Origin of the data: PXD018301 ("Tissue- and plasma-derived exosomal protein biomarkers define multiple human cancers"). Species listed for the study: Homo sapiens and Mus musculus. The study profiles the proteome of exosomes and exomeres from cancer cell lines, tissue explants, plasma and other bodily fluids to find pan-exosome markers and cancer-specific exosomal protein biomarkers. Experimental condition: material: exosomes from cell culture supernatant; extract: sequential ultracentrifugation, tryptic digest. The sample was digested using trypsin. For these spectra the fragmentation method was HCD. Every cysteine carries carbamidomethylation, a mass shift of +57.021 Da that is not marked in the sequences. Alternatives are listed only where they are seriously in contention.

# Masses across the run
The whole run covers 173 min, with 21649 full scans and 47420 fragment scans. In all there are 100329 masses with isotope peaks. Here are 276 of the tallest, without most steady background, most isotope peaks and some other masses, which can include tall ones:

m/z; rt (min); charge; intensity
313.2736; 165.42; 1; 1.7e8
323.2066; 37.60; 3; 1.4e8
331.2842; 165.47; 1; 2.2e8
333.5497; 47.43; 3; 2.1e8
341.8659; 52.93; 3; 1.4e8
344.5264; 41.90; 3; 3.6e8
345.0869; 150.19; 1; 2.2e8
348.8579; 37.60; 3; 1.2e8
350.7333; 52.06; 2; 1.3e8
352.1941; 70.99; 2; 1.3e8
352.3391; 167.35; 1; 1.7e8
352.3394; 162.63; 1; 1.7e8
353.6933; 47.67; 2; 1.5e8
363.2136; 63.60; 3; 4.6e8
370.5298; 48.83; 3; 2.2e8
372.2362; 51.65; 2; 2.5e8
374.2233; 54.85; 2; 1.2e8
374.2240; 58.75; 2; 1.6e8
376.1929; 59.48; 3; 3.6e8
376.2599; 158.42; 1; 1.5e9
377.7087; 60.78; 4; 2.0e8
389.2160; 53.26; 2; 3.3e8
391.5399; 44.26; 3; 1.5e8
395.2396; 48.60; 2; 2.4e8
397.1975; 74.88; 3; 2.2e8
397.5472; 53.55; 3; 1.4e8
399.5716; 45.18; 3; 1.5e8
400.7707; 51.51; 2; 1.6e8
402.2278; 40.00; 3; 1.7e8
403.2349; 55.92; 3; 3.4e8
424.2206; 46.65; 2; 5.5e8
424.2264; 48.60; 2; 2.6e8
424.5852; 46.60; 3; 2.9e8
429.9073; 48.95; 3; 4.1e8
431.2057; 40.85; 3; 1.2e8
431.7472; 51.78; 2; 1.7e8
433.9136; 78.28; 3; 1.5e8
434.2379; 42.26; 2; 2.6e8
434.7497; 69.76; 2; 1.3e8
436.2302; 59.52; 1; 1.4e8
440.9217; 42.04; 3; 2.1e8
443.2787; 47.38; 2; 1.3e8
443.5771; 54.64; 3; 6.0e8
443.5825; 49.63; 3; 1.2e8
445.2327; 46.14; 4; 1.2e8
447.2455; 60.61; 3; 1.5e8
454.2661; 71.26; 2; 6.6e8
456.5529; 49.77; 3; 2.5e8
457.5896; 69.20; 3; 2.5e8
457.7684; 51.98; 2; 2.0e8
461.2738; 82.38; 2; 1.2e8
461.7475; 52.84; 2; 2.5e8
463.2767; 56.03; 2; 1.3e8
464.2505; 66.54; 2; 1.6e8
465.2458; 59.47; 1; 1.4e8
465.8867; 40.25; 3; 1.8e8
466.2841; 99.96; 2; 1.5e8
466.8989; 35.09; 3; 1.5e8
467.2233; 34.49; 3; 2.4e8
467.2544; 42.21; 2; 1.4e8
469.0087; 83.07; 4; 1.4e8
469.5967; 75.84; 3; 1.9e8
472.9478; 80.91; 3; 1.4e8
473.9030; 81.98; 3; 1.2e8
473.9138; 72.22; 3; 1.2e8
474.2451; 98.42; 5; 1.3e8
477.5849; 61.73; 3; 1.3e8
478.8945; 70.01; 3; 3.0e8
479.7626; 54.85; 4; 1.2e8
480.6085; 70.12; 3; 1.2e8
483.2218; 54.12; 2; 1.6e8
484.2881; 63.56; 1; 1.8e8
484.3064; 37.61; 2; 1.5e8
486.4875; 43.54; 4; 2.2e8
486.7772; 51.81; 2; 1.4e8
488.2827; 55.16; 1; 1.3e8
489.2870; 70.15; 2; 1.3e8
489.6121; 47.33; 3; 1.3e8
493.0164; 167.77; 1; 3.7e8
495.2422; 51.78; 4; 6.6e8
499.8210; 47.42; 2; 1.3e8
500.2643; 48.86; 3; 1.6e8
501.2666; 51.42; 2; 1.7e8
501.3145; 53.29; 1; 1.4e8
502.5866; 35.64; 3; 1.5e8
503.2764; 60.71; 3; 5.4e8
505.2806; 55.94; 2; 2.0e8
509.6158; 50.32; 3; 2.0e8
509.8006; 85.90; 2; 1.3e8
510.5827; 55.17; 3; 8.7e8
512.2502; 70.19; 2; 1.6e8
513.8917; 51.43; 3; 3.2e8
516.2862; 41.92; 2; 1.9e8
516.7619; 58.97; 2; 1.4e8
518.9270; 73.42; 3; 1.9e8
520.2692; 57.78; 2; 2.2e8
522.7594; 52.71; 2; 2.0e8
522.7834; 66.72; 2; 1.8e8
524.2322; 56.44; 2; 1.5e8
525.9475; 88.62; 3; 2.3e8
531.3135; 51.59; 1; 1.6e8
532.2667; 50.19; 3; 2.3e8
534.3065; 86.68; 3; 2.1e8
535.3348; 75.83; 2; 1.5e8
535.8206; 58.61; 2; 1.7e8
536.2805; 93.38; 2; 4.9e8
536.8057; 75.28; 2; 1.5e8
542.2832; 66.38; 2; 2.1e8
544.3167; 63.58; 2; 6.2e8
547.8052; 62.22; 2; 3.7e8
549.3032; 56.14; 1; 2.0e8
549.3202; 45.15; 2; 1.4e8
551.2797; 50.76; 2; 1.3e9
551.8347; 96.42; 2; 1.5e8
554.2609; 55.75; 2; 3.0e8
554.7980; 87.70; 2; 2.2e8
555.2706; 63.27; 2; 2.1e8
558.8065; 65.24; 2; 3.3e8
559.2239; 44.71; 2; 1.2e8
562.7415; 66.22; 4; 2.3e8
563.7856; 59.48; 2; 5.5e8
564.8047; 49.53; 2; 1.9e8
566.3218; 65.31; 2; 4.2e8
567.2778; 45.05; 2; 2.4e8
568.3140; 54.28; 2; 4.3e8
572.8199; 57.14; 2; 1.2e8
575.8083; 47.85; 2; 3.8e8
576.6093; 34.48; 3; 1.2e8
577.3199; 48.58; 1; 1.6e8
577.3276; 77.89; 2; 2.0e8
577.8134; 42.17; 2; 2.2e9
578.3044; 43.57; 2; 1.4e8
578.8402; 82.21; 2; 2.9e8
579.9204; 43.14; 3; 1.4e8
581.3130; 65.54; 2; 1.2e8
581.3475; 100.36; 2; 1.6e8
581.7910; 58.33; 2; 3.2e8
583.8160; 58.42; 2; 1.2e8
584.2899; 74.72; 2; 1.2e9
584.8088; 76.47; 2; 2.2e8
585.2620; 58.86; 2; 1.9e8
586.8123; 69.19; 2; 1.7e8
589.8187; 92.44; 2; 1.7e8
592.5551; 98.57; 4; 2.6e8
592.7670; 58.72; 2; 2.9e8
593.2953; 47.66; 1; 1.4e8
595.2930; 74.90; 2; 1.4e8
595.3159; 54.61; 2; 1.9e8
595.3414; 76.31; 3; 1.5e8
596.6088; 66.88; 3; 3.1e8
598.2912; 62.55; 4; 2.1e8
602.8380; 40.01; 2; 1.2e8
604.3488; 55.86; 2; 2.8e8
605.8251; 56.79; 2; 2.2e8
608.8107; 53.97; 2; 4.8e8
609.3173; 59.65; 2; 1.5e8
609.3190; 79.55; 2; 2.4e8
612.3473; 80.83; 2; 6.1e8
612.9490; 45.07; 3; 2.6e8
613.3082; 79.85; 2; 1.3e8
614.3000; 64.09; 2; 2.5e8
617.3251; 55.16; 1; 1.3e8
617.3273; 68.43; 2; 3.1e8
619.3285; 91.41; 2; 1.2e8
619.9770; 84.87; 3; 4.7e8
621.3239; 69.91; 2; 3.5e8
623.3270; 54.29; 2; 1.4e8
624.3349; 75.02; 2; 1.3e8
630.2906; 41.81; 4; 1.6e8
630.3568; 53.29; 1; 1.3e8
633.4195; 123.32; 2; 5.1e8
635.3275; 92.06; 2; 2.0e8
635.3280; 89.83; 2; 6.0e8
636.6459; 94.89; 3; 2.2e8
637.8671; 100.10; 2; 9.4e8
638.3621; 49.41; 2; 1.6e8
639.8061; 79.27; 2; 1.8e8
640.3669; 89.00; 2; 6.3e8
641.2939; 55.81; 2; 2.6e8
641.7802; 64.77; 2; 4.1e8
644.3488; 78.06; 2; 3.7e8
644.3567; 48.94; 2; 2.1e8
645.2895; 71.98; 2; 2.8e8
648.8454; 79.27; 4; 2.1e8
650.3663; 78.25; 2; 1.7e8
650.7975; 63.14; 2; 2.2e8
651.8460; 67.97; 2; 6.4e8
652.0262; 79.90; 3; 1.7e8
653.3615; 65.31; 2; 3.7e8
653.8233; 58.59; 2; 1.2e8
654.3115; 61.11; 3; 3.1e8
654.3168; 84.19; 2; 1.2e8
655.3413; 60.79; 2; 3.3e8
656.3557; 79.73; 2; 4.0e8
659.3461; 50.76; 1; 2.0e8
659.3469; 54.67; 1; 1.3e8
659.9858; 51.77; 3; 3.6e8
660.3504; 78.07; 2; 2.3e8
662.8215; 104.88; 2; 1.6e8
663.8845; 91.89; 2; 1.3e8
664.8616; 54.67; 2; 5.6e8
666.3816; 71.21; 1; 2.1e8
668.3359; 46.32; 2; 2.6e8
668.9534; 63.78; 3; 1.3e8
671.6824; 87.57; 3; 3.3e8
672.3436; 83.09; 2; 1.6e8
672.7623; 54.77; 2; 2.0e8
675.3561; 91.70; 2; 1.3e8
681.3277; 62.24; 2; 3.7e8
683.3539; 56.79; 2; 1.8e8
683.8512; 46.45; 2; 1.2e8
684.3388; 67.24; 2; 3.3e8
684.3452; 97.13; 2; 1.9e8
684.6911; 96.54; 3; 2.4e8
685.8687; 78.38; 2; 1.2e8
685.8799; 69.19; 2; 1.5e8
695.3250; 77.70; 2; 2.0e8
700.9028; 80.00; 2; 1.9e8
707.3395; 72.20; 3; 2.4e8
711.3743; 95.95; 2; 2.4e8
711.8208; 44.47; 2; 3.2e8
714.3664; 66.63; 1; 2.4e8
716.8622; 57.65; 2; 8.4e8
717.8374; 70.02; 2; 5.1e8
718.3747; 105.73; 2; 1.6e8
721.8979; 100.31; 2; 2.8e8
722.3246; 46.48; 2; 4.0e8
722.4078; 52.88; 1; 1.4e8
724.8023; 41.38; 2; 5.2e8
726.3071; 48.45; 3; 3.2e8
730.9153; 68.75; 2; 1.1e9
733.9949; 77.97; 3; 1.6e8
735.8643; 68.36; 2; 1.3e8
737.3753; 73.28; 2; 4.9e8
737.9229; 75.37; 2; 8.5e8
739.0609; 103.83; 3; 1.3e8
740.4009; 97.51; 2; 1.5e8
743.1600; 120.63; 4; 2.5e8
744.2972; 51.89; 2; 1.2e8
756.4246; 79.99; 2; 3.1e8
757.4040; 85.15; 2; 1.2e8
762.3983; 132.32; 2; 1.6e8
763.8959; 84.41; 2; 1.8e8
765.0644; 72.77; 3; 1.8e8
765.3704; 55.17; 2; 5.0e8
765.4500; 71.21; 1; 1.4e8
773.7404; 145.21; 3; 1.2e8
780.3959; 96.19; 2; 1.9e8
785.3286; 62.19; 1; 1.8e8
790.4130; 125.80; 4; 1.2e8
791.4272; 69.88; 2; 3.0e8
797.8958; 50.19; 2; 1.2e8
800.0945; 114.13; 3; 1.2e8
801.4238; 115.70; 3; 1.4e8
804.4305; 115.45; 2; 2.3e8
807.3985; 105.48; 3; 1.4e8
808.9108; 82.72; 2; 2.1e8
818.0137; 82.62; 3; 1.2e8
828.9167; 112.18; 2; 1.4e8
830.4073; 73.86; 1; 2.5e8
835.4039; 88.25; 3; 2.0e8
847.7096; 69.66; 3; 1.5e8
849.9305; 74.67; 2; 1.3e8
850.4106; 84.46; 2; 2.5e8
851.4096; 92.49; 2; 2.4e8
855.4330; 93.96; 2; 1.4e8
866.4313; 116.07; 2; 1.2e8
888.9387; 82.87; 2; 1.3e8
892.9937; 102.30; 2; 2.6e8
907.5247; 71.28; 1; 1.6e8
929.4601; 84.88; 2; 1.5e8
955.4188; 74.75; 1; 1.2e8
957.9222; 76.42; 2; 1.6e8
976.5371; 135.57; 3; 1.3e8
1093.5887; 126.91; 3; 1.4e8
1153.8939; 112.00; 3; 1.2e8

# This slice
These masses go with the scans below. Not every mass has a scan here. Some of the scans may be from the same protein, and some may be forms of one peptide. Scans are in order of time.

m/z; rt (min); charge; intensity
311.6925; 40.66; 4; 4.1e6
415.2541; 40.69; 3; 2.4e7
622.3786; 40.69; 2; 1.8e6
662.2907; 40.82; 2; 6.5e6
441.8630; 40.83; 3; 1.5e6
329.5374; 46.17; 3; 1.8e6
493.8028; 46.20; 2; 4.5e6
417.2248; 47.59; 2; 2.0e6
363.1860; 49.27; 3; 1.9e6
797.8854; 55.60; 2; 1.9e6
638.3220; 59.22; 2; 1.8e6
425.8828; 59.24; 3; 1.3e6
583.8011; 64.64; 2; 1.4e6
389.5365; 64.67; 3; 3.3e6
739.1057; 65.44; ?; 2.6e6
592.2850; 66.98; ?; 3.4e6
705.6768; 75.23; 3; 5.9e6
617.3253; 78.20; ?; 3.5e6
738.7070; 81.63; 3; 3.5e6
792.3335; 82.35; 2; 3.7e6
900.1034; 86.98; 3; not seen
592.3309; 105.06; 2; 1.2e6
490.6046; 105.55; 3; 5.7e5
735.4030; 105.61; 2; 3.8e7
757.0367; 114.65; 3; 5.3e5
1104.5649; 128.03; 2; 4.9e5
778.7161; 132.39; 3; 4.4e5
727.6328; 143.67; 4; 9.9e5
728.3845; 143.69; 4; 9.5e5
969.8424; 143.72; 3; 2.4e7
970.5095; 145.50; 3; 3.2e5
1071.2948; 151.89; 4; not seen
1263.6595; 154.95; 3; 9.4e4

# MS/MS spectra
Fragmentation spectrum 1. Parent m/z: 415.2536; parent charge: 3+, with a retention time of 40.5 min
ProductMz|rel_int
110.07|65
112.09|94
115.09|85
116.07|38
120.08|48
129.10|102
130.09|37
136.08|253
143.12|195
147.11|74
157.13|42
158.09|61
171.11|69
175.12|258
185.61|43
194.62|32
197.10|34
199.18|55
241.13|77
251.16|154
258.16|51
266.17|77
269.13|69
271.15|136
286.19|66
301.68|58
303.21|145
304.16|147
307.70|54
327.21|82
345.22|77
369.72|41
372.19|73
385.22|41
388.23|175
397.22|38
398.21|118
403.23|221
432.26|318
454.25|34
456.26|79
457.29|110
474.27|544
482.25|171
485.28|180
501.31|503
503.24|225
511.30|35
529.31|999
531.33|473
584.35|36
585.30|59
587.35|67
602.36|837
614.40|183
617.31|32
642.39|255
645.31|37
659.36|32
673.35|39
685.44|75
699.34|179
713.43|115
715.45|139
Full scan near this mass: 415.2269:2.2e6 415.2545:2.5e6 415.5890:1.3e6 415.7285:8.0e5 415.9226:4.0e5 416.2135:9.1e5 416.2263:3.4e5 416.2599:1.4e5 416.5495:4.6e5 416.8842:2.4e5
Peak annotations:
- imm. R-NH3, 112.09
- y1-H2O, 129.10
- y1-NH3, 130.09
- AV-CO internal, 143.12
- y1, 147.11
- b3^2, 158.09
- AV internal, 171.11
- b2-NH3, 241.13
- b2, 258.16
- y4^2, 266.17
- y2-NH3, 286.19
- y5^2, 301.68
- y2, 303.21
- VER internal, 385.22
- b4-H2O, 398.21
- y3, 432.26
- AVER internal, 456.26
- a5, 501.31
- b5-H2O, 511.30
- b5, 529.31
- y4, 531.33
- y5-H2O, 584.35
- y5, 602.36
- a6, 614.40
- b6, 642.39
- a7, 685.44
- b7, 713.43
- y6, 715.45
Top hit: TRGTLLAVERK - 99%
Source protein: Thrombospondin-1 (Thbs1, P35441, Mus musculus)

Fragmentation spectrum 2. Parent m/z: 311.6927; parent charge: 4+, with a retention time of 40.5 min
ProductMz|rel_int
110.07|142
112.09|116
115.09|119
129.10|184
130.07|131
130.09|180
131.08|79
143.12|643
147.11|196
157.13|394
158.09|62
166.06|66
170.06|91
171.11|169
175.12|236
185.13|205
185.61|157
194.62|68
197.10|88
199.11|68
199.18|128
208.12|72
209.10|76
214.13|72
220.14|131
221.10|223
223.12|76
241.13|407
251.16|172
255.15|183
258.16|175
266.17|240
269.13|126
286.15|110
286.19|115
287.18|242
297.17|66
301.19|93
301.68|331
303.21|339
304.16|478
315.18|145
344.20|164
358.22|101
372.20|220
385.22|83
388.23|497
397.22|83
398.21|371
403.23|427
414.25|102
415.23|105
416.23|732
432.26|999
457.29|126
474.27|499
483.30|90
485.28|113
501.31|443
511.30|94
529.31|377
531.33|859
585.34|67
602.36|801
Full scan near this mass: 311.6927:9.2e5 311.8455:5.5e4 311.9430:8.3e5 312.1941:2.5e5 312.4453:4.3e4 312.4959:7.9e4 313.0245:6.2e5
Same neutral mass as scan 1, at another charge and at about the same time. Shared peaks include that scan's b5, y1, y2, y3, y4, y4^2, y5 and y5^2.
Peak annotations:
- imm. R-NH3, 112.09
- y1-H2O, 129.10
- y1-NH3, 130.09
- AV-CO internal, 143.12
- y1, 147.11
- LA-CO internal, 157.13
- b3^2, 158.09
- AV internal, 171.11
- LA internal, 185.13
- RG internal, 214.13
- b2-NH3, 241.13
- b2, 258.16
- y4^2, 266.17
- ER internal, 286.15
- y2-NH3, 286.19
- a3, 287.18
- b3-H2O, 297.17
- y5^2, 301.68
- y2, 303.21
- b3, 315.18
- y6^2, 358.22
- VER internal, 385.22
- a4, 388.23
- b4-H2O, 398.21
- y3-H2O, 414.25
- y3-NH3, 415.23
- b4, 416.23
- y3, 432.26
- a5, 501.31
- b5-H2O, 511.30
- b5, 529.31
- y4, 531.33
- y5-NH3, 585.34
- y5, 602.36
Top hit: TRGTLLAVERK - 99%
Source protein: Thrombospondin-1 (Thbs1, P35441, Mus musculus)

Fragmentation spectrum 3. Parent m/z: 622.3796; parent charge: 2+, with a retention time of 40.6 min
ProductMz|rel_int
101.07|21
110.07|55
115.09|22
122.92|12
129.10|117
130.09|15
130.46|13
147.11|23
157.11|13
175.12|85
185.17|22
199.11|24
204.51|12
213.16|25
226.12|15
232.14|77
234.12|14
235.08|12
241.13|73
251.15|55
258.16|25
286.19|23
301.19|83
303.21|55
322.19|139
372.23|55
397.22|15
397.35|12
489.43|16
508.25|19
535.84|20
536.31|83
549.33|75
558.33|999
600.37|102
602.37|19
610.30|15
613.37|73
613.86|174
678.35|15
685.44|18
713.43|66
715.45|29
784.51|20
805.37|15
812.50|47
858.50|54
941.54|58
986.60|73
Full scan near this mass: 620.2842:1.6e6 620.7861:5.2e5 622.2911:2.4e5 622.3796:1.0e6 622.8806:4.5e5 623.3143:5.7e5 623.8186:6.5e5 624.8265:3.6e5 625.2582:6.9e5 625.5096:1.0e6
The same neutral mass as scan 2, in a different charge state and at about the same time. The peaks in common include scan 2's b2, y1, y2 and y5.
Peak annotations:
- y1-H2O, 129.10
- y1-NH3, 130.09
- y1, 147.11
- b2-NH3, 241.13
- b2, 258.16
- y2-NH3, 286.19
- y2, 303.21
- b10^2, 549.33
- y5, 602.37
- p-H2O^2, 613.37
- p-NH3^2, 613.86
- a7, 685.44
- b7, 713.43
- y6, 715.45
- b8, 812.50
- b9, 941.54
- y9, 986.60
Top hit: TRGTLLAVERK - 99%
Source protein: Thrombospondin-1 (Thbs1, P35441, Mus musculus)

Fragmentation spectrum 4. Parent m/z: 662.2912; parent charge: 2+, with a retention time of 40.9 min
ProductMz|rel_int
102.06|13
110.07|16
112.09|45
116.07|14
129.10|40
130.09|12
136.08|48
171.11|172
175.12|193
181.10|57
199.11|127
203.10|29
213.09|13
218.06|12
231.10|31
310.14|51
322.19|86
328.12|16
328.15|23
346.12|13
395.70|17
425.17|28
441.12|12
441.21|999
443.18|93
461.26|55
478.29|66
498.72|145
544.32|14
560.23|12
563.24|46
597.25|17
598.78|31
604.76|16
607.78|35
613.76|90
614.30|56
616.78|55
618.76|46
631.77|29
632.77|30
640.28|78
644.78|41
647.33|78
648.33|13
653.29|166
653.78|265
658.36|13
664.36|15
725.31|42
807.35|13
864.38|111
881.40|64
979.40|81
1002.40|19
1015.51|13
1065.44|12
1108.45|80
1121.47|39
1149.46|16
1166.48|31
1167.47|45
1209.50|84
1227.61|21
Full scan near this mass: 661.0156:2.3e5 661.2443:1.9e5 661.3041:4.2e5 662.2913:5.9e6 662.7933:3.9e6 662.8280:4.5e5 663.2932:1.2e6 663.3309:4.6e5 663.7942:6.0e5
Peak annotations:
- imm. E, 102.06
- imm. R-NH3, 112.09
- a2, 171.11
- y1, 175.12
- b2-H2O, 181.10
- b2, 199.11
- TE-CO internal, 203.10
- TE-H2O internal, 213.09
- GC internal, 218.06
- TE internal, 231.10
- b3-H2O, 310.14
- y2, 322.19
- b3, 328.15
- y3-NH3, 461.26
- y3, 478.29
- y8^2, 498.72
- y9^2, 563.24
- y10-H2O^2, 604.76
- y10^2, 613.76
- p-H2O^2, 653.29
- p-NH3^2, 653.78
- y8-NH3, 979.40
- b9, 1002.40
- y9-NH3, 1108.45
- a10, 1121.47
- b10, 1149.46
- y10-NH3, 1209.50
Top hit: PTEEGCGDRFR - 99%
Source protein: Complement component C7 (C7, D3YXF5, Mus musculus)

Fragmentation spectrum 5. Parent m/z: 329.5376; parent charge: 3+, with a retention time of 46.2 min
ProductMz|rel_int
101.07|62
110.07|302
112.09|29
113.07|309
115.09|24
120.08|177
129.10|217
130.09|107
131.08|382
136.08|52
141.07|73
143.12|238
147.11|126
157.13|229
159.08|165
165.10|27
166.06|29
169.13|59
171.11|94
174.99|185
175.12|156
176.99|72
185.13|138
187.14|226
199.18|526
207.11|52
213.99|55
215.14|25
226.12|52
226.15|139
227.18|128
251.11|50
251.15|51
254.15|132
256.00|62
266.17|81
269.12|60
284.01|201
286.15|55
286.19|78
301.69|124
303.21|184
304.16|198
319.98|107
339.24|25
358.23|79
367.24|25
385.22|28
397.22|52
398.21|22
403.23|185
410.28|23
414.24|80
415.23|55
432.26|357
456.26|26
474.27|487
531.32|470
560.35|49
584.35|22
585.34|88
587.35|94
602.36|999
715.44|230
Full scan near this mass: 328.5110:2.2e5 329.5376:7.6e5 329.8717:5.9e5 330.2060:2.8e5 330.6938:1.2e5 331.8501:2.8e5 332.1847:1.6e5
Relative to scan 1, the neutral mass is about 257.15 Da lighter. The peaks in common include scan 1's y1, y2, y3, y4, y4^2, y5, y5^2 and y6.
Peak annotations:
- imm. R-NH3, 112.09
- y1-H2O, 129.10
- y1-NH3, 130.09
- a2, 131.08
- b2-H2O, 141.07
- AV-CO internal, 143.12
- y1, 147.11
- LA-CO internal, 157.13
- b2, 159.08
- AV internal, 171.11
- LA internal, 185.13
- TL-CO internal, 187.14
- LL-CO internal, 199.18
- TL internal, 215.14
- LL internal, 227.18
- b3-H2O, 254.15
- y4^2, 266.17
- ER internal, 286.15
- y2-NH3, 286.19
- y5^2, 301.69
- y2, 303.21
- y6^2, 358.23
- b4-H2O, 367.24
- VER internal, 385.22
- y3-H2O, 414.24
- y3-NH3, 415.23
- y3, 432.26
- AVER internal, 456.26
- y4, 531.32
- y5-H2O, 584.35
- y5-NH3, 585.34
- y5, 602.36
- y6, 715.44
Top hit: GTLLAVERK - 99%
Source protein: Thrombospondin-1 (Thbs1, P35441, Mus musculus)

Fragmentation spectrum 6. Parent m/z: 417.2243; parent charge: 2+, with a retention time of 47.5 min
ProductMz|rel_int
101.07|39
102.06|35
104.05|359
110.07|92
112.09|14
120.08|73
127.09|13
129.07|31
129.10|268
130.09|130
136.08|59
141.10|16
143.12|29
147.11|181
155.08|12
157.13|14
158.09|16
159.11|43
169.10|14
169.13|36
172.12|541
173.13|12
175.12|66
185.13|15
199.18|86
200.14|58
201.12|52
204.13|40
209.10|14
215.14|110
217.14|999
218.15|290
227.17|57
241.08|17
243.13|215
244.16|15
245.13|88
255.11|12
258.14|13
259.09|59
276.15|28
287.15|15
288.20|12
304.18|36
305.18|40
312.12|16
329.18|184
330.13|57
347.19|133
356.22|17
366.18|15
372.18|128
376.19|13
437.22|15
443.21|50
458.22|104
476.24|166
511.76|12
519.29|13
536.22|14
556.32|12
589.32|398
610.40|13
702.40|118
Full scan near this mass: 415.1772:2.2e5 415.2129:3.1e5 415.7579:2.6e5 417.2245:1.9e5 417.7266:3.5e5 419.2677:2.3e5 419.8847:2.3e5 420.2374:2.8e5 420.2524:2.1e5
Peak annotations:
- imm. E, 102.06
- imm. M, 104.05
- y1-H2O, 129.10
- y1-NH3, 130.09
- y1, 147.11
- LL-CO internal, 199.18
- y2-H2O, 200.14
- y2-NH3, 201.12
- LE-CO internal, 215.14
- a2, 217.14
- y2, 218.15
- LL internal, 227.17
- EE-H2O internal, 241.08
- LE internal, 243.13
- b2, 245.13
- EE internal, 259.09
- EEA-H2O internal, 312.12
- y3-H2O, 329.18
- EEA internal, 330.13
- y3, 347.19
- LLE internal, 356.22
- LEE internal, 372.18
- LEEA internal, 443.21
- y4-H2O, 458.22
- y4, 476.24
- y5, 589.32
- y6, 702.40
Top hit: MLLEEAK - 50%; alternatively MIIEEAK - 50%
Source protein: T-complex protein 1 subunit epsilon (CCT5, P48643) (or a close relative)

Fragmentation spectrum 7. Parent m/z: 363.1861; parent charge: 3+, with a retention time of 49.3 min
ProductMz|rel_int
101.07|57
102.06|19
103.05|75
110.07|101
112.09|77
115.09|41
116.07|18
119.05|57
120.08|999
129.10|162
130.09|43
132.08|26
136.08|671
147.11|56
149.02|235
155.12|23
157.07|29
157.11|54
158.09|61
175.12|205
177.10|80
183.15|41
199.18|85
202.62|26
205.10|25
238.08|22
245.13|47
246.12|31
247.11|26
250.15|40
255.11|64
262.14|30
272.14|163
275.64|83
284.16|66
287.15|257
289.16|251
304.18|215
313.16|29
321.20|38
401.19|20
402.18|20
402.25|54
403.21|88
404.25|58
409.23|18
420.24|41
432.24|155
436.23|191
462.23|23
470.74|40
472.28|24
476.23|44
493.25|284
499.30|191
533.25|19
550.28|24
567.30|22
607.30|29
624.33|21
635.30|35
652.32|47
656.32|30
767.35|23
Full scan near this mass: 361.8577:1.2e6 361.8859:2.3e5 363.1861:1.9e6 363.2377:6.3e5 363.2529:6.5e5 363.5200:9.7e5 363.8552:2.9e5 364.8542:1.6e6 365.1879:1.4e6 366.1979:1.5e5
Peak annotations:
- imm. Q, 101.07
- imm. R-NH3, 112.09
- imm. F, 120.08
- imm. Y, 136.08
- y1-H2O, 157.11
- y1-NH3, 158.09
- y1, 175.12
- GF-CO internal, 177.10
- GF internal, 205.10
- y2-NH3, 272.14
- b2-NH3, 287.15
- y2, 289.16
- b2, 304.18
- a3, 404.25
- b3, 432.24
- y3, 436.23
- y7-NH3^2, 462.23
- y7^2, 470.74
- y4-NH3, 476.23
- y4, 493.25
- a5, 624.33
- b5-NH3, 635.30
- b5, 652.32
- y5, 656.32
- y6-NH3, 767.35
Top hit: FRQYGFNR - 99%
Source protein: Beta-1,4-glucuronyltransferase 1 (B4GAT1, O43505)

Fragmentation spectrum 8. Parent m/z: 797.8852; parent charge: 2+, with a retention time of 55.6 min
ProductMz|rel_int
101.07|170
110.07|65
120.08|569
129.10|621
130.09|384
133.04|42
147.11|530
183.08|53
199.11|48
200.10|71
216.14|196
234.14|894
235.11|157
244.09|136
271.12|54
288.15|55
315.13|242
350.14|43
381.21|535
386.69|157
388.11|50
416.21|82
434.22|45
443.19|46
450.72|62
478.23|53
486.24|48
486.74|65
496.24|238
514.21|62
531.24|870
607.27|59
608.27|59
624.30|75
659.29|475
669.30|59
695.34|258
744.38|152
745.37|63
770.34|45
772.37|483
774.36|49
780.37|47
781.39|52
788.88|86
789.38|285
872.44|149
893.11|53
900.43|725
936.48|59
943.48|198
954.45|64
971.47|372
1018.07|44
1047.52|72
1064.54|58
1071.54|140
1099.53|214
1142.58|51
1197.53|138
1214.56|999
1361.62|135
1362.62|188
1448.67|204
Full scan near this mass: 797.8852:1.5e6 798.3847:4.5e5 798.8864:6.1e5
Peak annotations:
- imm. Q, 101.07
- imm. F, 120.08
- y1-H2O, 129.10
- y1-NH3, 130.09
- y1, 147.11
- QA internal, 200.10
- y2-H2O, 216.14
- y2, 234.14
- FS internal, 235.11
- QD internal, 244.09
- b2-NH3, 271.12
- b2, 288.15
- AQD internal, 315.13
- DFS internal, 350.14
- y3, 381.21
- b6^2, 386.69
- b3, 416.21
- QAQD internal, 443.19
- b7^2, 450.72
- y4-H2O, 478.23
- b8^2, 486.24
- y4, 496.24
- b4-NH3, 514.21
- b4, 531.24
- y5-NH3, 607.27
- y5, 624.30
- b5, 659.29
- y6, 695.34
- a6, 744.38
- b6, 772.37
- p-H2O^2, 788.88
- p-NH3^2, 789.38
- a7, 872.44
- b7, 900.43
- y8, 936.48
- a8, 943.48
- b8-NH3, 954.45
- b8, 971.47
- y9-NH3, 1047.52
- y9, 1064.54
- a9, 1071.54
- b9, 1099.53
- b10-NH3, 1197.53
- b10, 1214.56
- b11, 1361.62
- b11 13C, 1362.62
- b12, 1448.67
Top hit: RMQDQLQAQDFSK - 99%
Source protein: EH domain-containing protein 3 (EHD3, Q9NZN3)

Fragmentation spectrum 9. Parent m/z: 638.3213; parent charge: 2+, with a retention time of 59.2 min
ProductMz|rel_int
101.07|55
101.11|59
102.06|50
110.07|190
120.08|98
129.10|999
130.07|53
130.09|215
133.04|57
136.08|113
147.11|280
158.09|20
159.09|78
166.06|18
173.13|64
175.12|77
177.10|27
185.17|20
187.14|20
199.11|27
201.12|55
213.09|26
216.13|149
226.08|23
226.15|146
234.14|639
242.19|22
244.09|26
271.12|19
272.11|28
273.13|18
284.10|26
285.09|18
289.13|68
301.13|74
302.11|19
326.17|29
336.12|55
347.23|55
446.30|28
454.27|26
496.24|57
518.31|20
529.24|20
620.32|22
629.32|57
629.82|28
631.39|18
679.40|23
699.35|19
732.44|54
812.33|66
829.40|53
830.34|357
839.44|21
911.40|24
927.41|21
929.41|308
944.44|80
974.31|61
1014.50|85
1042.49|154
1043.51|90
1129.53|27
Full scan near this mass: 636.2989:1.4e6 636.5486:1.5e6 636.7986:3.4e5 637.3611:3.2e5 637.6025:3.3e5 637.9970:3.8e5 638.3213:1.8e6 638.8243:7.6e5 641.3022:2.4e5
Peak annotations:
- imm. K, 101.11
- a1, 102.06
- y1-H2O, 129.10
- y1-NH3, 130.09
- y1, 147.11
- imm. W, 159.09
- IS-CO internal, 173.13
- IS internal, 201.12
- y2-H2O, 216.13
- b2-H2O, 226.08
- y2, 234.14
- b2, 244.09
- WD internal, 302.11
- y3, 347.23
- y4, 446.30
- b4, 529.24
- b6-H2O, 812.33
- b6, 830.34
- b7-H2O, 911.40
- b7, 929.41
- a8, 1014.50
- b8, 1042.49
- b9, 1129.53
Top hit: ENERWDVISK - 85%; alternatively ENERWN[Deamidated]VISK - 5%
Source protein: Asparagine--tRNA ligase, cytoplasmic (Nars1, Q8BP47, Mus musculus)

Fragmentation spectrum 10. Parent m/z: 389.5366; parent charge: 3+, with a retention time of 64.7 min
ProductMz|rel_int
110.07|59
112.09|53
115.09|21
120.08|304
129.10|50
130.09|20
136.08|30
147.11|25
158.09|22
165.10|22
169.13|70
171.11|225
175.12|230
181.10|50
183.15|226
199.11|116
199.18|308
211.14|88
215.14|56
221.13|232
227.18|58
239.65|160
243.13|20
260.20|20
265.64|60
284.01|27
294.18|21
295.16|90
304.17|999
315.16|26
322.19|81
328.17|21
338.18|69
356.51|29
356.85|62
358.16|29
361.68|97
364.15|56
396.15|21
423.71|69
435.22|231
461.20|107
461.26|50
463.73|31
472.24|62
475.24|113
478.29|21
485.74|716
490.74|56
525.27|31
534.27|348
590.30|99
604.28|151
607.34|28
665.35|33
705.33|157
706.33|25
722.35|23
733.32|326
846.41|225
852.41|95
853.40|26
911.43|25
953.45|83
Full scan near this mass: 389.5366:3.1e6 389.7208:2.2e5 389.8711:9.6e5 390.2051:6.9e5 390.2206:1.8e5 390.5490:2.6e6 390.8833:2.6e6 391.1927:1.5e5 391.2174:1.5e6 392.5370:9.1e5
Peak annotations:
- imm. R-NH3, 112.09
- imm. F, 120.08
- y1-NH3, 158.09
- a2, 169.13
- PT-CO internal, 171.11
- y1, 175.12
- PT-H2O internal, 181.10
- PT internal, 199.11
- y3^2, 239.65
- y4-H2O^2, 295.16
- y4^2, 304.17
- y2, 322.19
- y8^3, 356.51
- y5^2, 361.68
- TFD internal, 364.15
- y6^2, 435.22
- PTFD internal, 461.20
- y3-NH3, 461.26
- y3, 478.29
- y7^2, 485.74
- y8-H2O^2, 525.27
- y8^2, 534.27
- y4-NH3, 590.30
- y4, 607.34
- y5-NH3, 705.33
- y6-NH3, 852.41
- y7-NH3, 953.45
Top hit: VPTFDERFR - 99%
Source protein: Beta-1,4-glucuronyltransferase 1 (B4GAT1, O43505)

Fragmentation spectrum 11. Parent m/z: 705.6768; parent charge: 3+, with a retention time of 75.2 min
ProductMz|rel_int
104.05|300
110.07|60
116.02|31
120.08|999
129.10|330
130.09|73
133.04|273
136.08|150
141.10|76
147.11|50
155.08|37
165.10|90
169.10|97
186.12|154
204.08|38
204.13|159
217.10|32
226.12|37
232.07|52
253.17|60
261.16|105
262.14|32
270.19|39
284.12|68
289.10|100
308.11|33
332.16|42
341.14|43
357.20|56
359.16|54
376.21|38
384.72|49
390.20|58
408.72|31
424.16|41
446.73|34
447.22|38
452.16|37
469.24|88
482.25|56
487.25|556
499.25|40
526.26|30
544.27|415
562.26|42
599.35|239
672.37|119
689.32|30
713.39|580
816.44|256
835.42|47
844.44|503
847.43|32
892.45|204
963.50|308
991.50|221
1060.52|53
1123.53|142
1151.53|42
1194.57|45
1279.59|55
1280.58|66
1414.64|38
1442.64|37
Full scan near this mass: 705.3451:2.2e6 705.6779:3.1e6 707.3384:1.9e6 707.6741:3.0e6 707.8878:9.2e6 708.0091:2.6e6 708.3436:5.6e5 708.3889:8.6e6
Peak annotations:
- imm. M, 104.05
- imm. F, 120.08
- y1-H2O, 129.10
- y1-NH3, 130.09
- imm. C(cam), 133.04
- imm. Y, 136.08
- y1, 147.11
- y2-H2O, 186.12
- CA-CO internal, 204.08
- y2, 204.13
- CA internal, 232.07
- b2-NH3, 253.17
- b2, 270.19
- CAG internal, 289.10
- FC internal, 308.11
- b6^2, 357.20
- y8^2, 447.22
- CAGY internal, 452.16
- b8-H2O^2, 487.25
- b5, 599.35
- b6, 713.39
- a7, 816.44
- b7, 844.44
- b8, 991.50
- b9, 1151.53
- b11, 1279.59
- b11 13C, 1280.58
Top hit: IRITDNMFCAGYKPDEGK - 90%
Source protein: Prothrombin (F2, P00734)

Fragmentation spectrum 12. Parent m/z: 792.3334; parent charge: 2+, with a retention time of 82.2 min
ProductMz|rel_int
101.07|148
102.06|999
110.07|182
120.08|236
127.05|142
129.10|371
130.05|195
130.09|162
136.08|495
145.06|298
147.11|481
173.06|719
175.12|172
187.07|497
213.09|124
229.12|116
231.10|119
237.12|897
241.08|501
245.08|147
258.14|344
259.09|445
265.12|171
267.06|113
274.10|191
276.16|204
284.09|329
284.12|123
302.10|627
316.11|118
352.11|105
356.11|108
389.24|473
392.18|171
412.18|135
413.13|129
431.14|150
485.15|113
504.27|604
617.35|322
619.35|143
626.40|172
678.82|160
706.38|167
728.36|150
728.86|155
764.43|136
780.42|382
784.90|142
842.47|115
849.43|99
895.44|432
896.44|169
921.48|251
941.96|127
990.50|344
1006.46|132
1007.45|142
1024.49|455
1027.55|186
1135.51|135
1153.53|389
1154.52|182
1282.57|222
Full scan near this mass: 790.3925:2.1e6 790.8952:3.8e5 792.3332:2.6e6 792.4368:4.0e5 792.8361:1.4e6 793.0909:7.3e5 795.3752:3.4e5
Peak annotations:
- a1, 102.06
- y1-H2O, 129.10
- y1-NH3, 130.09
- imm. Y, 136.08
- y1, 147.11
- b2, 187.07
- LD internal, 229.12
- EE-CO internal, 231.10
- EE-H2O internal, 241.08
- ED internal, 245.08
- y2-H2O, 258.14
- EE internal, 259.09
- y2, 276.16
- GED-H2O internal, 284.09
- GED internal, 302.10
- b3, 316.11
- y3, 389.24
- DYL internal, 392.18
- b4-H2O, 413.13
- b4, 431.14
- y4, 504.27
- y5, 617.35
- y6, 780.42
- y7, 895.44
- y8, 1024.49
- y9, 1153.53
Top hit: EGEDEEDYLDLEK - 65%; alternatively EGEEDEDYLDLEK - 10%; alternatively anything else - 25%

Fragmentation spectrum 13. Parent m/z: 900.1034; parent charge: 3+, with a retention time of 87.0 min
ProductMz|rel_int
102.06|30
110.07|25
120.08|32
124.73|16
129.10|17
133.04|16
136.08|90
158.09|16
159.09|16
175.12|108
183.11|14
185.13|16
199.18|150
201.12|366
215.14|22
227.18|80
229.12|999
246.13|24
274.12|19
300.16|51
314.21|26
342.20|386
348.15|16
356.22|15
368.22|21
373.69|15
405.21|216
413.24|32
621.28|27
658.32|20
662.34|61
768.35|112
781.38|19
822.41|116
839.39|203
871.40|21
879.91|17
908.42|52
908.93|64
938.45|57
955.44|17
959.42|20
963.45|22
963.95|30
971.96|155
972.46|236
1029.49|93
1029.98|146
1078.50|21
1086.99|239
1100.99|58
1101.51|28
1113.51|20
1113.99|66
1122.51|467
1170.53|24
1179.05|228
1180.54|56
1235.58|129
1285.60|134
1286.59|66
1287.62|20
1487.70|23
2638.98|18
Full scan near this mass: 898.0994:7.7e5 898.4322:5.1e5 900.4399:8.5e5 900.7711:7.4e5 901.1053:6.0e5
Peak annotations:
- imm. E, 102.06
- imm. F, 120.08
- imm. Y, 136.08
- y1-NH3, 158.09
- y1, 175.12
- IA internal, 185.13
- II-CO internal, 199.18
- a2, 201.12
- II internal, 227.18
- b2, 229.12
- TTP internal, 300.16
- a3, 314.21
- b3, 342.20
- PSY internal, 348.15
- EII internal, 356.22
- y3, 405.21
- y5, 621.28
- y6, 768.35
- y14^2, 822.41
- y7, 839.39
- y15-NH3^2, 871.40
- y15^2, 879.91
- y16^2, 908.42
- y16^2 13C, 908.93
- y8, 938.45
- y17-H2O^2, 963.45
- y17-NH3^2, 963.95
- y17^2, 972.46
- y18^2, 1029.98
- y19^2, 1086.99
- y9, 1101.51
- y20-H2O^2, 1113.51
- y20-NH3^2, 1113.99
- y20^2, 1122.51
- y10-H2O, 1170.53
- y21^2, 1179.05
- y22^2, 1235.58
- y11, 1285.60
- y13, 1487.70
Top hit: VEIIANDQGN[Deamidated]RTTPSYVAFTDTER - 75%; alternatively VEILANDQGN[Deamidated]RTTPSYVAFTDTER - 20%
Source protein: Heat shock cognate 71 kDa protein (HSPA8, P11142) (or a close relative)

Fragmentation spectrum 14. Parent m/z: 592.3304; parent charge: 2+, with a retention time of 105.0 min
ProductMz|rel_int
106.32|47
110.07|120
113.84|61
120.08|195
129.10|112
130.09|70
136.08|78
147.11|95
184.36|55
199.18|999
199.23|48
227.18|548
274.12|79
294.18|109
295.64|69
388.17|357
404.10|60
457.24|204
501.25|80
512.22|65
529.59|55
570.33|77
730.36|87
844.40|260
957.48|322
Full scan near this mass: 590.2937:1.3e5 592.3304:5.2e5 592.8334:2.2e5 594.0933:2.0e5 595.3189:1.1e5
Peak annotations:
- imm. F, 120.08
- y1-H2O, 129.10
- y1-NH3, 130.09
- imm. Y, 136.08
- y1, 147.11
- a2, 199.18
- b2, 227.18
- CI internal, 274.12
- y2, 294.18
- LNC internal, 388.17
- y3, 457.24
- ILNC internal, 501.25
- y4, 570.33
- y5, 730.36
- y6, 844.40
- y7, 957.48
Top hit: LILNCIYFK - 99%
Source protein: Heparin cofactor 2 (Serpind1, P49182, Mus musculus)

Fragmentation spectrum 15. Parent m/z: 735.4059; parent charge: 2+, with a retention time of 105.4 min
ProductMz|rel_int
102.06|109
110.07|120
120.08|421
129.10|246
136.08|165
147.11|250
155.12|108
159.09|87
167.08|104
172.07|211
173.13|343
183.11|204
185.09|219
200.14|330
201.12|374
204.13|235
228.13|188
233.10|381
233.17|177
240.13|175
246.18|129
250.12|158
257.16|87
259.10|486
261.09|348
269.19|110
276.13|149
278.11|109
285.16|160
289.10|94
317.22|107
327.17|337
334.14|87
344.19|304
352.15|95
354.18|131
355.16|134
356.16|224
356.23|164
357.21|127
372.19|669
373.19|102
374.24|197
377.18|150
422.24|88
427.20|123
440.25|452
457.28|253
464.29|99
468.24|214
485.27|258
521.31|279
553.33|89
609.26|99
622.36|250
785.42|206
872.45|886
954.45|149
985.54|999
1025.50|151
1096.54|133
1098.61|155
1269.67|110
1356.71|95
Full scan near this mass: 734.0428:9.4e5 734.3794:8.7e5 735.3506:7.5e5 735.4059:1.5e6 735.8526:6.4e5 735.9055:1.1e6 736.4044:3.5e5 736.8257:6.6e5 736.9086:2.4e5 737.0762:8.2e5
Peak annotations:
- imm. F, 120.08
- y1-H2O, 129.10
- imm. Y, 136.08
- y1, 147.11
- GN internal, 172.07
- a2, 173.13
- b2-H2O, 183.11
- NI-CO internal, 200.14
- b2, 201.12
- NI internal, 228.13
- b3-H2O, 240.13
- y2, 246.18
- SGN internal, 259.10
- FQ internal, 276.13
- GNI internal, 285.16
- SYT-H2O internal, 334.14
- a4, 344.19
- SYT internal, 352.15
- b4-H2O, 354.18
- b4-NH3, 355.16
- y3-H2O, 356.23
- y3-NH3, 357.21
- b4, 372.19
- y3, 374.24
- TFQ internal, 377.18
- a5, 457.28
- b5-NH3, 468.24
- b5, 485.27
- y4, 521.31
- y5, 622.36
- y6, 785.42
- y7, 872.45
- y8, 985.54
- y9, 1098.61
- y11, 1269.67
- y12, 1356.71
Top hit: LSGNILSYTFQVK - 99%
Source protein: Complement component C7 (C7, D3YXF5, Mus musculus)

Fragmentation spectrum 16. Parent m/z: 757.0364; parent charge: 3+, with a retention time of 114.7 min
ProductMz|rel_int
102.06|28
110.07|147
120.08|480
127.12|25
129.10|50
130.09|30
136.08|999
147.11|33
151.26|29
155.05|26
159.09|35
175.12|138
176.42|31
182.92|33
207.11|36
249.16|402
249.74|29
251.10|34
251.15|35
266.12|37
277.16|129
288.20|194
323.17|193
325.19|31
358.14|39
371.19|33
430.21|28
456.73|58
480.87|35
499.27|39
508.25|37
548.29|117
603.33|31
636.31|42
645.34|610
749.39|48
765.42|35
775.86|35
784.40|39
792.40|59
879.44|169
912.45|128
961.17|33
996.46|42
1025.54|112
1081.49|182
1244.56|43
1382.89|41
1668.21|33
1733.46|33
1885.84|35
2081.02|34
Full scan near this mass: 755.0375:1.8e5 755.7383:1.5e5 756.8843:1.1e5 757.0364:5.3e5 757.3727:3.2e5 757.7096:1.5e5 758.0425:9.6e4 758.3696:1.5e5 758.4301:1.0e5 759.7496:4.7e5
Peak annotations:
- imm. E, 102.06
- imm. H, 110.07
- imm. F, 120.08
- imm. Y, 136.08
- y1, 175.12
- a2, 249.16
- YS internal, 251.10
- LH internal, 251.15
- HQ internal, 266.12
- b2, 277.16
- y2, 288.20
- y5^2, 323.17
- PME internal, 358.14
- LEQ internal, 371.19
- b7^2, 456.73
- EQLH internal, 508.25
- y4, 548.29
- y5, 645.34
- b6, 784.40
- y6, 792.40
- y7, 879.44
- b7, 912.45
- b8, 1025.54
- y9, 1081.49
- y10, 1244.56
Top hit: YLEQLHQLYSDSFPMELR - 99%
Source protein: Signal transducer and activator of transcription 3 (STAT3, P40763)

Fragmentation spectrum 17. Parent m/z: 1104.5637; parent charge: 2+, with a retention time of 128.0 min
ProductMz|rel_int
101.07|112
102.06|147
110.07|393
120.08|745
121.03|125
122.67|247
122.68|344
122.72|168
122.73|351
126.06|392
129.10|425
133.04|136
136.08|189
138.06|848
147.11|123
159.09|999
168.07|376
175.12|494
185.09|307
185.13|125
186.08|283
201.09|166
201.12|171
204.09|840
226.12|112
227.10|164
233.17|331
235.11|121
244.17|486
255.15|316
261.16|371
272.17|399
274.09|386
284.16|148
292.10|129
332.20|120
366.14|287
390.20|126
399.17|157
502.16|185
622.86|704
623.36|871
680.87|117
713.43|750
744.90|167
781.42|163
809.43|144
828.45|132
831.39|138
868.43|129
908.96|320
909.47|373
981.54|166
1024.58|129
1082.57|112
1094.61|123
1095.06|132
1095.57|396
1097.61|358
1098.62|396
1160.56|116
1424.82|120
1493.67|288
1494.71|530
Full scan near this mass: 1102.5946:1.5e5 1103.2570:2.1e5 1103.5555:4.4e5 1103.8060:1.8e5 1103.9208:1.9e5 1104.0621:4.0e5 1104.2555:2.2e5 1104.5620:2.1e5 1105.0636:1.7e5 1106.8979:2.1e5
Peak annotations:
- imm. Q, 101.07
- imm. E, 102.06
- imm. F, 120.08
- y1, 175.12
- a2, 233.17
- y2-NH3, 255.15
- b2, 261.16
- y2, 272.17
- b3, 390.20
- y10^2, 622.86
- y10^2 13C, 623.36
- y6, 713.43
- y7, 828.45
- y15^2, 908.96
- p-NH3^2, 1095.06
- p-NH3^2 13C, 1095.57
- b12, 1493.67
Top hit: LFEAEEQDLFRDIQSLPR selected as M+2 - 90%
Source protein: EH domain-containing protein 3 (EHD3, Q9NZN3)

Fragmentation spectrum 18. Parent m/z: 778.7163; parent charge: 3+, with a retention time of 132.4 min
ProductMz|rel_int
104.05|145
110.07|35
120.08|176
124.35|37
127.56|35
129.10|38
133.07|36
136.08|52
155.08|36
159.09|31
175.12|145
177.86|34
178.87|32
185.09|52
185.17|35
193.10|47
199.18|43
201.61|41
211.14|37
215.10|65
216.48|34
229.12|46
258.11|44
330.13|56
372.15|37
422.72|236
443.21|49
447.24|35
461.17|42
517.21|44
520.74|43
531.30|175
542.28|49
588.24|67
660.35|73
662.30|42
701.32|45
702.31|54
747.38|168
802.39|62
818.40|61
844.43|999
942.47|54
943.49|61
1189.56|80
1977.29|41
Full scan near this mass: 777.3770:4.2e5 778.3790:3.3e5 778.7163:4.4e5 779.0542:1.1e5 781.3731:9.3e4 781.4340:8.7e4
Peak annotations:
- imm. M, 104.05
- imm. Y, 136.08
- imm. W, 159.09
- y1, 175.12
- PS internal, 185.09
- DV internal, 215.10
- ID internal, 229.12
- b3, 258.11
- DVD internal, 330.13
- b4, 372.15
- y7^2, 422.72
- DVDM internal, 461.17
- b5-H2O, 517.21
- y4, 531.30
- b6-H2O, 588.24
- y5, 660.35
- b7-H2O, 701.32
- b7-NH3, 702.31
- y6, 747.38
- b8, 818.40
- y7, 844.43
- y10, 1189.56
Top hit: EGANYALVIDVDMVPSEGLWR - 99%
Source protein: Beta-1,4-glucuronyltransferase 1 (B4GAT1, O43505)

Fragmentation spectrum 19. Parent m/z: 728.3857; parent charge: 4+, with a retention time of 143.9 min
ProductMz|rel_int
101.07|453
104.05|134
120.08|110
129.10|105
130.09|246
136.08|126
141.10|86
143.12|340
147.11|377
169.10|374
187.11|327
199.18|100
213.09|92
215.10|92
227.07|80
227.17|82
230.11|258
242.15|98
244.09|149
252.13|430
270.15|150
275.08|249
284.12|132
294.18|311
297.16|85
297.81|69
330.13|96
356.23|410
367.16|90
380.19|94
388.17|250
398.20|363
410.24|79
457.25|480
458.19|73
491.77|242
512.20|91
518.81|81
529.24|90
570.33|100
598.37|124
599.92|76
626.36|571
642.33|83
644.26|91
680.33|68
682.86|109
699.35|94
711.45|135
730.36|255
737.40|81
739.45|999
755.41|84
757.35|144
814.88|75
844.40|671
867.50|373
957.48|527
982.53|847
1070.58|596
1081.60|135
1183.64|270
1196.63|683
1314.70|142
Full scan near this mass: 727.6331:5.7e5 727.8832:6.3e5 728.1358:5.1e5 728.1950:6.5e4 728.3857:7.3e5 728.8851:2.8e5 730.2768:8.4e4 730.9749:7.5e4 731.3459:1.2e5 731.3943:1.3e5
Peak annotations:
- imm. Q, 101.07
- imm. M, 104.05
- imm. F, 120.08
- y1-H2O, 129.10
- y1-NH3, 130.09
- imm. Y, 136.08
- a2, 143.12
- y1, 147.11
- PAT-H2O internal, 252.13
- PAT internal, 270.15
- DPA internal, 284.12
- y2, 294.18
- LNC internal, 388.17
- PATQ internal, 398.20
- y3, 457.25
- PATQM internal, 529.24
- y4, 570.33
- PATQML internal, 642.33
- y5, 730.36
- y6, 844.40
- y7, 957.48
- y8, 1070.58
- y9, 1183.64
- y10, 1314.70
Top hit: GLIKEALEN[Deamidated]IDPATQMLILNCIYFK selected as M+2 - 70%; alternatively GLIKEALENIDPATQ[Deamidated]MLILNCIYFK selected as M+2 - 15%; alternatively GLIKEALENIDPATQMLILNCIYFK selected as M+3 - 5%
Source protein: Heparin cofactor 2 (Serpind1, P49182, Mus musculus)

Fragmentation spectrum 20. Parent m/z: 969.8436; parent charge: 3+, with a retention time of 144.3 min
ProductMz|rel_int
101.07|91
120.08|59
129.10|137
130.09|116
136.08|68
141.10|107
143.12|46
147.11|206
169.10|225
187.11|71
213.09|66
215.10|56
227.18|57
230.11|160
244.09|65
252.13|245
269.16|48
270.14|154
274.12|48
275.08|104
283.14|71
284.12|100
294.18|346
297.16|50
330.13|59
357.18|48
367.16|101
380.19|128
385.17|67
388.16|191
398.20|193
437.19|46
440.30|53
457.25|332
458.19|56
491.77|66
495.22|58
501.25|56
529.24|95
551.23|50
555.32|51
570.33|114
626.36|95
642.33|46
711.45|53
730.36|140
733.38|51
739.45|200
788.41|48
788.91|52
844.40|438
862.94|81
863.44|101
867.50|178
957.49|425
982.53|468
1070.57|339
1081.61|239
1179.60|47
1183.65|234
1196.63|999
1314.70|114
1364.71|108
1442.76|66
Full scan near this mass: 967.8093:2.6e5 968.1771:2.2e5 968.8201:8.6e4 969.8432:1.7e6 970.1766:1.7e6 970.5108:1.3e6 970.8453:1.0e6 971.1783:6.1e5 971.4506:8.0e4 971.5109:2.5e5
Against scan 14, the neutral mass is about 1723.86 Da heavier. The peaks in common include scan 14's y1, y2, y3, y4, y5, y6 and y7.
Peak annotations:
- imm. Q, 101.07
- imm. F, 120.08
- y1-H2O, 129.10
- y1-NH3, 130.09
- imm. Y, 136.08
- PA-CO internal, 141.10
- a2, 143.12
- y1, 147.11
- PA internal, 169.10
- DP internal, 213.09
- LI internal, 227.18
- TQ internal, 230.11
- EN internal, 244.09
- PAT-H2O internal, 252.13
- PAT internal, 270.14
- CI internal, 274.12
- NC internal, 275.08
- DPA internal, 284.12
- y2, 294.18
- LEN internal, 357.18
- DPAT internal, 385.17
- LNC internal, 388.16
- PATQ internal, 398.20
- CIY internal, 437.19
- y3, 457.25
- ILNC internal, 501.25
- PATQM internal, 529.24
- NCIY internal, 551.23
- y4, 570.33
- PATQML internal, 642.33
- y5, 730.36
- b15-NH3^2, 788.91
- y6, 844.40
- y7, 957.49
- y8, 1070.57
- y9, 1183.65
- y10, 1314.70
- y11, 1442.76
Top hit: GLIKEALENIDPATQMLILNCIYFK - 90%
Source protein: Heparin cofactor 2 (Serpind1, P49182, Mus musculus)

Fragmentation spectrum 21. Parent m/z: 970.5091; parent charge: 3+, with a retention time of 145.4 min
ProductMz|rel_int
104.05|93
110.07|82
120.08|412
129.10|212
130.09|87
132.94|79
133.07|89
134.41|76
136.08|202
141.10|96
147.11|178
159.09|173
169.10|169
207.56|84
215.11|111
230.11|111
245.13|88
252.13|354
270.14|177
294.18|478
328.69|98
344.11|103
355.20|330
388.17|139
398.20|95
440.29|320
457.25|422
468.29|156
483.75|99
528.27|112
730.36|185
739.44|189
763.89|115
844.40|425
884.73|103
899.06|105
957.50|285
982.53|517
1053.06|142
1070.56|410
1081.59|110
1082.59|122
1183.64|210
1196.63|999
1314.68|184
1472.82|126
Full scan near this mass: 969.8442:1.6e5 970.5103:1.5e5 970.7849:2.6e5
Peak annotations:
- imm. M, 104.05
- imm. F, 120.08
- y1-H2O, 129.10
- y1-NH3, 130.09
- imm. Y, 136.08
- PA-CO internal, 141.10
- y1, 147.11
- PA internal, 169.10
- ML internal, 245.13
- PAT-H2O internal, 252.13
- PAT internal, 270.14
- y2, 294.18
- LNC internal, 388.17
- y3, 457.25
- y5, 730.36
- y12-H2O^2, 763.89
- y6, 844.40
- y7, 957.50
- y8, 1070.56
- b20-NH3^2, 1081.59
- y9, 1183.64
- b11, 1196.63
- y10, 1314.68
Top hit: GLIKEALENIDPATQ[Deamidated]MLILNCIYFK selected as M+1 - 60%; alternatively GLIKEALENIDPATQMLILNCIYFK selected as M+2 - 25%; alternatively GLIKEALEN[Deamidated]IDPATQMLILNCIYFK selected as M+1 - 5%
Source protein: Heparin cofactor 2 (Serpind1, P49182, Mus musculus)

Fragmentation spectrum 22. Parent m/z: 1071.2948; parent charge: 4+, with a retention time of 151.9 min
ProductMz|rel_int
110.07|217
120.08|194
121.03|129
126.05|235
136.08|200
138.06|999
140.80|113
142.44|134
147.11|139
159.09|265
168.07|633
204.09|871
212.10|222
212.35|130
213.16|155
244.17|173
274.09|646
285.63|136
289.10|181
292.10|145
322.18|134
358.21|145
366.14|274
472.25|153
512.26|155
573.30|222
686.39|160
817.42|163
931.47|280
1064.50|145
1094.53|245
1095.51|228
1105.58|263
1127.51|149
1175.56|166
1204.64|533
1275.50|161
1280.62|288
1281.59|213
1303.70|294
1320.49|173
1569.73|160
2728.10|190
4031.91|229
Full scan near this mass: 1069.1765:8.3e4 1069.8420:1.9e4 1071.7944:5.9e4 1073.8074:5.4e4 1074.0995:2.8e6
Peak annotations:
- imm. H, 110.07
- imm. Y, 136.08
- y1, 147.11
- imm. W, 159.09
- y2, 244.17
- y3, 358.21
- y4, 472.25
- y5, 573.30
- y6, 686.39
- y7, 817.42
- y8, 931.47
- y9, 1094.53
- b10, 1105.58
- b11, 1204.64
- y10, 1280.62
Top hit: IDLETHSLPVVVISNICQMPNAWASILWYNMLTNNPK - 90%
Source protein: Signal transducer and activator of transcription 3 (STAT3, P40763)

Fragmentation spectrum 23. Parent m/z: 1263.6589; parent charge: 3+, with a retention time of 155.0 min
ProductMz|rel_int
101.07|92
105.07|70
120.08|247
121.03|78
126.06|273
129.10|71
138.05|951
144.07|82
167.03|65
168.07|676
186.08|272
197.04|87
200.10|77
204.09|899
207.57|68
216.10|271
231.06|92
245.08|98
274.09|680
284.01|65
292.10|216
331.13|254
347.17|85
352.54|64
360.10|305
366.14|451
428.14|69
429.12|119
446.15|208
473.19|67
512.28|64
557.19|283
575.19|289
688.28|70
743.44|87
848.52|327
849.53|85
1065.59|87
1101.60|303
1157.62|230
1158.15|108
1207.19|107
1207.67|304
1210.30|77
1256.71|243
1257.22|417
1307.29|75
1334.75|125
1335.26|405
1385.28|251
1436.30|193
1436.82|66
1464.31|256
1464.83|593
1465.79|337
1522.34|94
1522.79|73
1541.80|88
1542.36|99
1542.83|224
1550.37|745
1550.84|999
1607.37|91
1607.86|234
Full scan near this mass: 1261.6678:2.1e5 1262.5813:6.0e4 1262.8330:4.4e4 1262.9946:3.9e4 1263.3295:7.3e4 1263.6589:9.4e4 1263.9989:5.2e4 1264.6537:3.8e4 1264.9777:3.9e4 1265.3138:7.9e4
Peak annotations:
- imm. Q, 101.07
- AGA internal, 200.10
- b2, 216.10
- b3, 331.13
- DDE internal, 360.10
- b4-H2O, 428.14
- b4-NH3, 429.12
- b4, 446.15
- DDEI internal, 473.19
- b5-H2O, 557.19
- b5, 575.19
- b6, 688.28
- y7, 848.52
- y20^2, 1101.60
- y21^2, 1158.15
- y22^2, 1207.67
- y23^2, 1257.22
- y25^2, 1335.26
- y27^2, 1436.30
- y28^2, 1464.83
- y29^2, 1522.34
- y30^2, 1550.84
- y31^2, 1607.37
Top hit: SQDDEIGDGTTGVVVLAGALLEEAEQ[Deamidated]LLDRGIHPIR selected as M+1 - 80%; alternatively SQDDEIGDGTTGVVVLAGALLEEAEQLLDRGIHPIR selected as M+2 - 10%
Source protein: T-complex protein 1 subunit epsilon (CCT5, P48643)

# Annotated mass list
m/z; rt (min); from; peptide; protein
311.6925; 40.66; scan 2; TRGTLLAVERK; Thbs1
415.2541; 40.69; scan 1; TRGTLLAVERK; Thbs1
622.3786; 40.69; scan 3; TRGTLLAVERK; Thbs1
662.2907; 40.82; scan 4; PTEEGCGDRFR; C7
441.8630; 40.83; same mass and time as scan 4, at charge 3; PTEEGCGDRFR; C7
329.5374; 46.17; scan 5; GTLLAVERK; Thbs1
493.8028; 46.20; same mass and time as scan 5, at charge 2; GTLLAVERK; Thbs1
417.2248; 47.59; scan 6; MLLEEAK (I or L uncertain); CCT5 (or a close relative)
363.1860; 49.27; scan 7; FRQYGFNR; B4GAT1
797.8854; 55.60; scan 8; RMQDQLQAQDFSK; EHD3
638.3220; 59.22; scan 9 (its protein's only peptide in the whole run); ENERWDVISK; Nars1 (rests on one peptide)
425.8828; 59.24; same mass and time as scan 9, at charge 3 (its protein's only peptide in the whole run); ENERWDVISK; Nars1 (rests on one peptide)
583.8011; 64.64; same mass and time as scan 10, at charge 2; VPTFDERFR; B4GAT1
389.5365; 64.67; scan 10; VPTFDERFR; B4GAT1
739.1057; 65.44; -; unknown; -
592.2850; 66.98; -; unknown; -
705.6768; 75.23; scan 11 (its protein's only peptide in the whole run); IRITDNMFCAGYKPDEGK; F2 (rests on one peptide)
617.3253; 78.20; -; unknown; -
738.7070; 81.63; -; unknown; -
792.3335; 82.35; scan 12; EGEDEEDYLDLEK (uncertain); -
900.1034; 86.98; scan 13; VEIIANDQGN[Deamidated]RTTPSYVAFTDTER (I or L uncertain); HSPA8 (or a close relative)
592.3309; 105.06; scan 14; LILNCIYFK; Serpind1
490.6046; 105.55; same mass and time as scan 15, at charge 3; LSGNILSYTFQVK; C7
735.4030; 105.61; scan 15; LSGNILSYTFQVK; C7
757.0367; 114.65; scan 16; YLEQLHQLYSDSFPMELR; STAT3
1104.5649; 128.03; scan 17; LFEAEEQDLFRDIQSLPR selected as M+2; EHD3
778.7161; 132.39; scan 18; EGANYALVIDVDMVPSEGLWR; B4GAT1
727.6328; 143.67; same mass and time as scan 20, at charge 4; GLIKEALENIDPATQMLILNCIYFK; Serpind1
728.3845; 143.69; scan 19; GLIKEALEN[Deamidated]IDPATQMLILNCIYFK selected as M+2 (uncertain); Serpind1
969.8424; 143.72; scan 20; GLIKEALENIDPATQMLILNCIYFK; Serpind1
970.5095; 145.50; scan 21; GLIKEALENIDPATQ[Deamidated]MLILNCIYFK selected as M+1 (uncertain); Serpind1
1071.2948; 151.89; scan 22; IDLETHSLPVVVISNICQMPNAWASILWYNMLTNNPK; STAT3
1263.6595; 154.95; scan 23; SQDDEIGDGTTGVVVLAGALLEEAEQ[Deamidated]LLDRGIHPIR selected as M+1 (uncertain); CCT5

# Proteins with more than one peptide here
- Scans 1, 2, 3 and 5: 2 peptides of Thrombospondin-1 (Thbs1, P35441, Mus musculus). These scans cover residues 100-110 of its 1170 residues.
- Scans 4 and 15: 2 peptides of Complement component C7 (C7, D3YXF5, Mus musculus). These scans cover residues 80-90 and 178-190 of its 845 residues.
- Scans 6 and 23: 2 peptides of T-complex protein 1 subunit epsilon (CCT5, P48643). These scans cover residues 97-132 and 393-399 of its 541 residues. 1 of the peptides could also come from a close relative.
- Scans 7, 10 and 18: 3 peptides of Beta-1,4-glucuronyltransferase 1 (B4GAT1, O43505). These scans cover residues 218-238 and 335-349 of its 415 residues.
- Scans 8 and 17: 2 peptides of EH domain-containing protein 3 (EHD3, Q9NZN3). These scans cover residues 270-287 and 358-370 of its 535 residues.
- Scans 14, 19, 20 and 21: 2 peptides of Heparin cofactor 2 (Serpind1, P49182, Mus musculus). These scans cover residues 251-275 of its 478 residues.
- Scans 16 and 22: 2 peptides of Signal transducer and activator of transcription 3 (STAT3, P40763). These scans cover residues 14-31 and 452-488 of its 770 residues.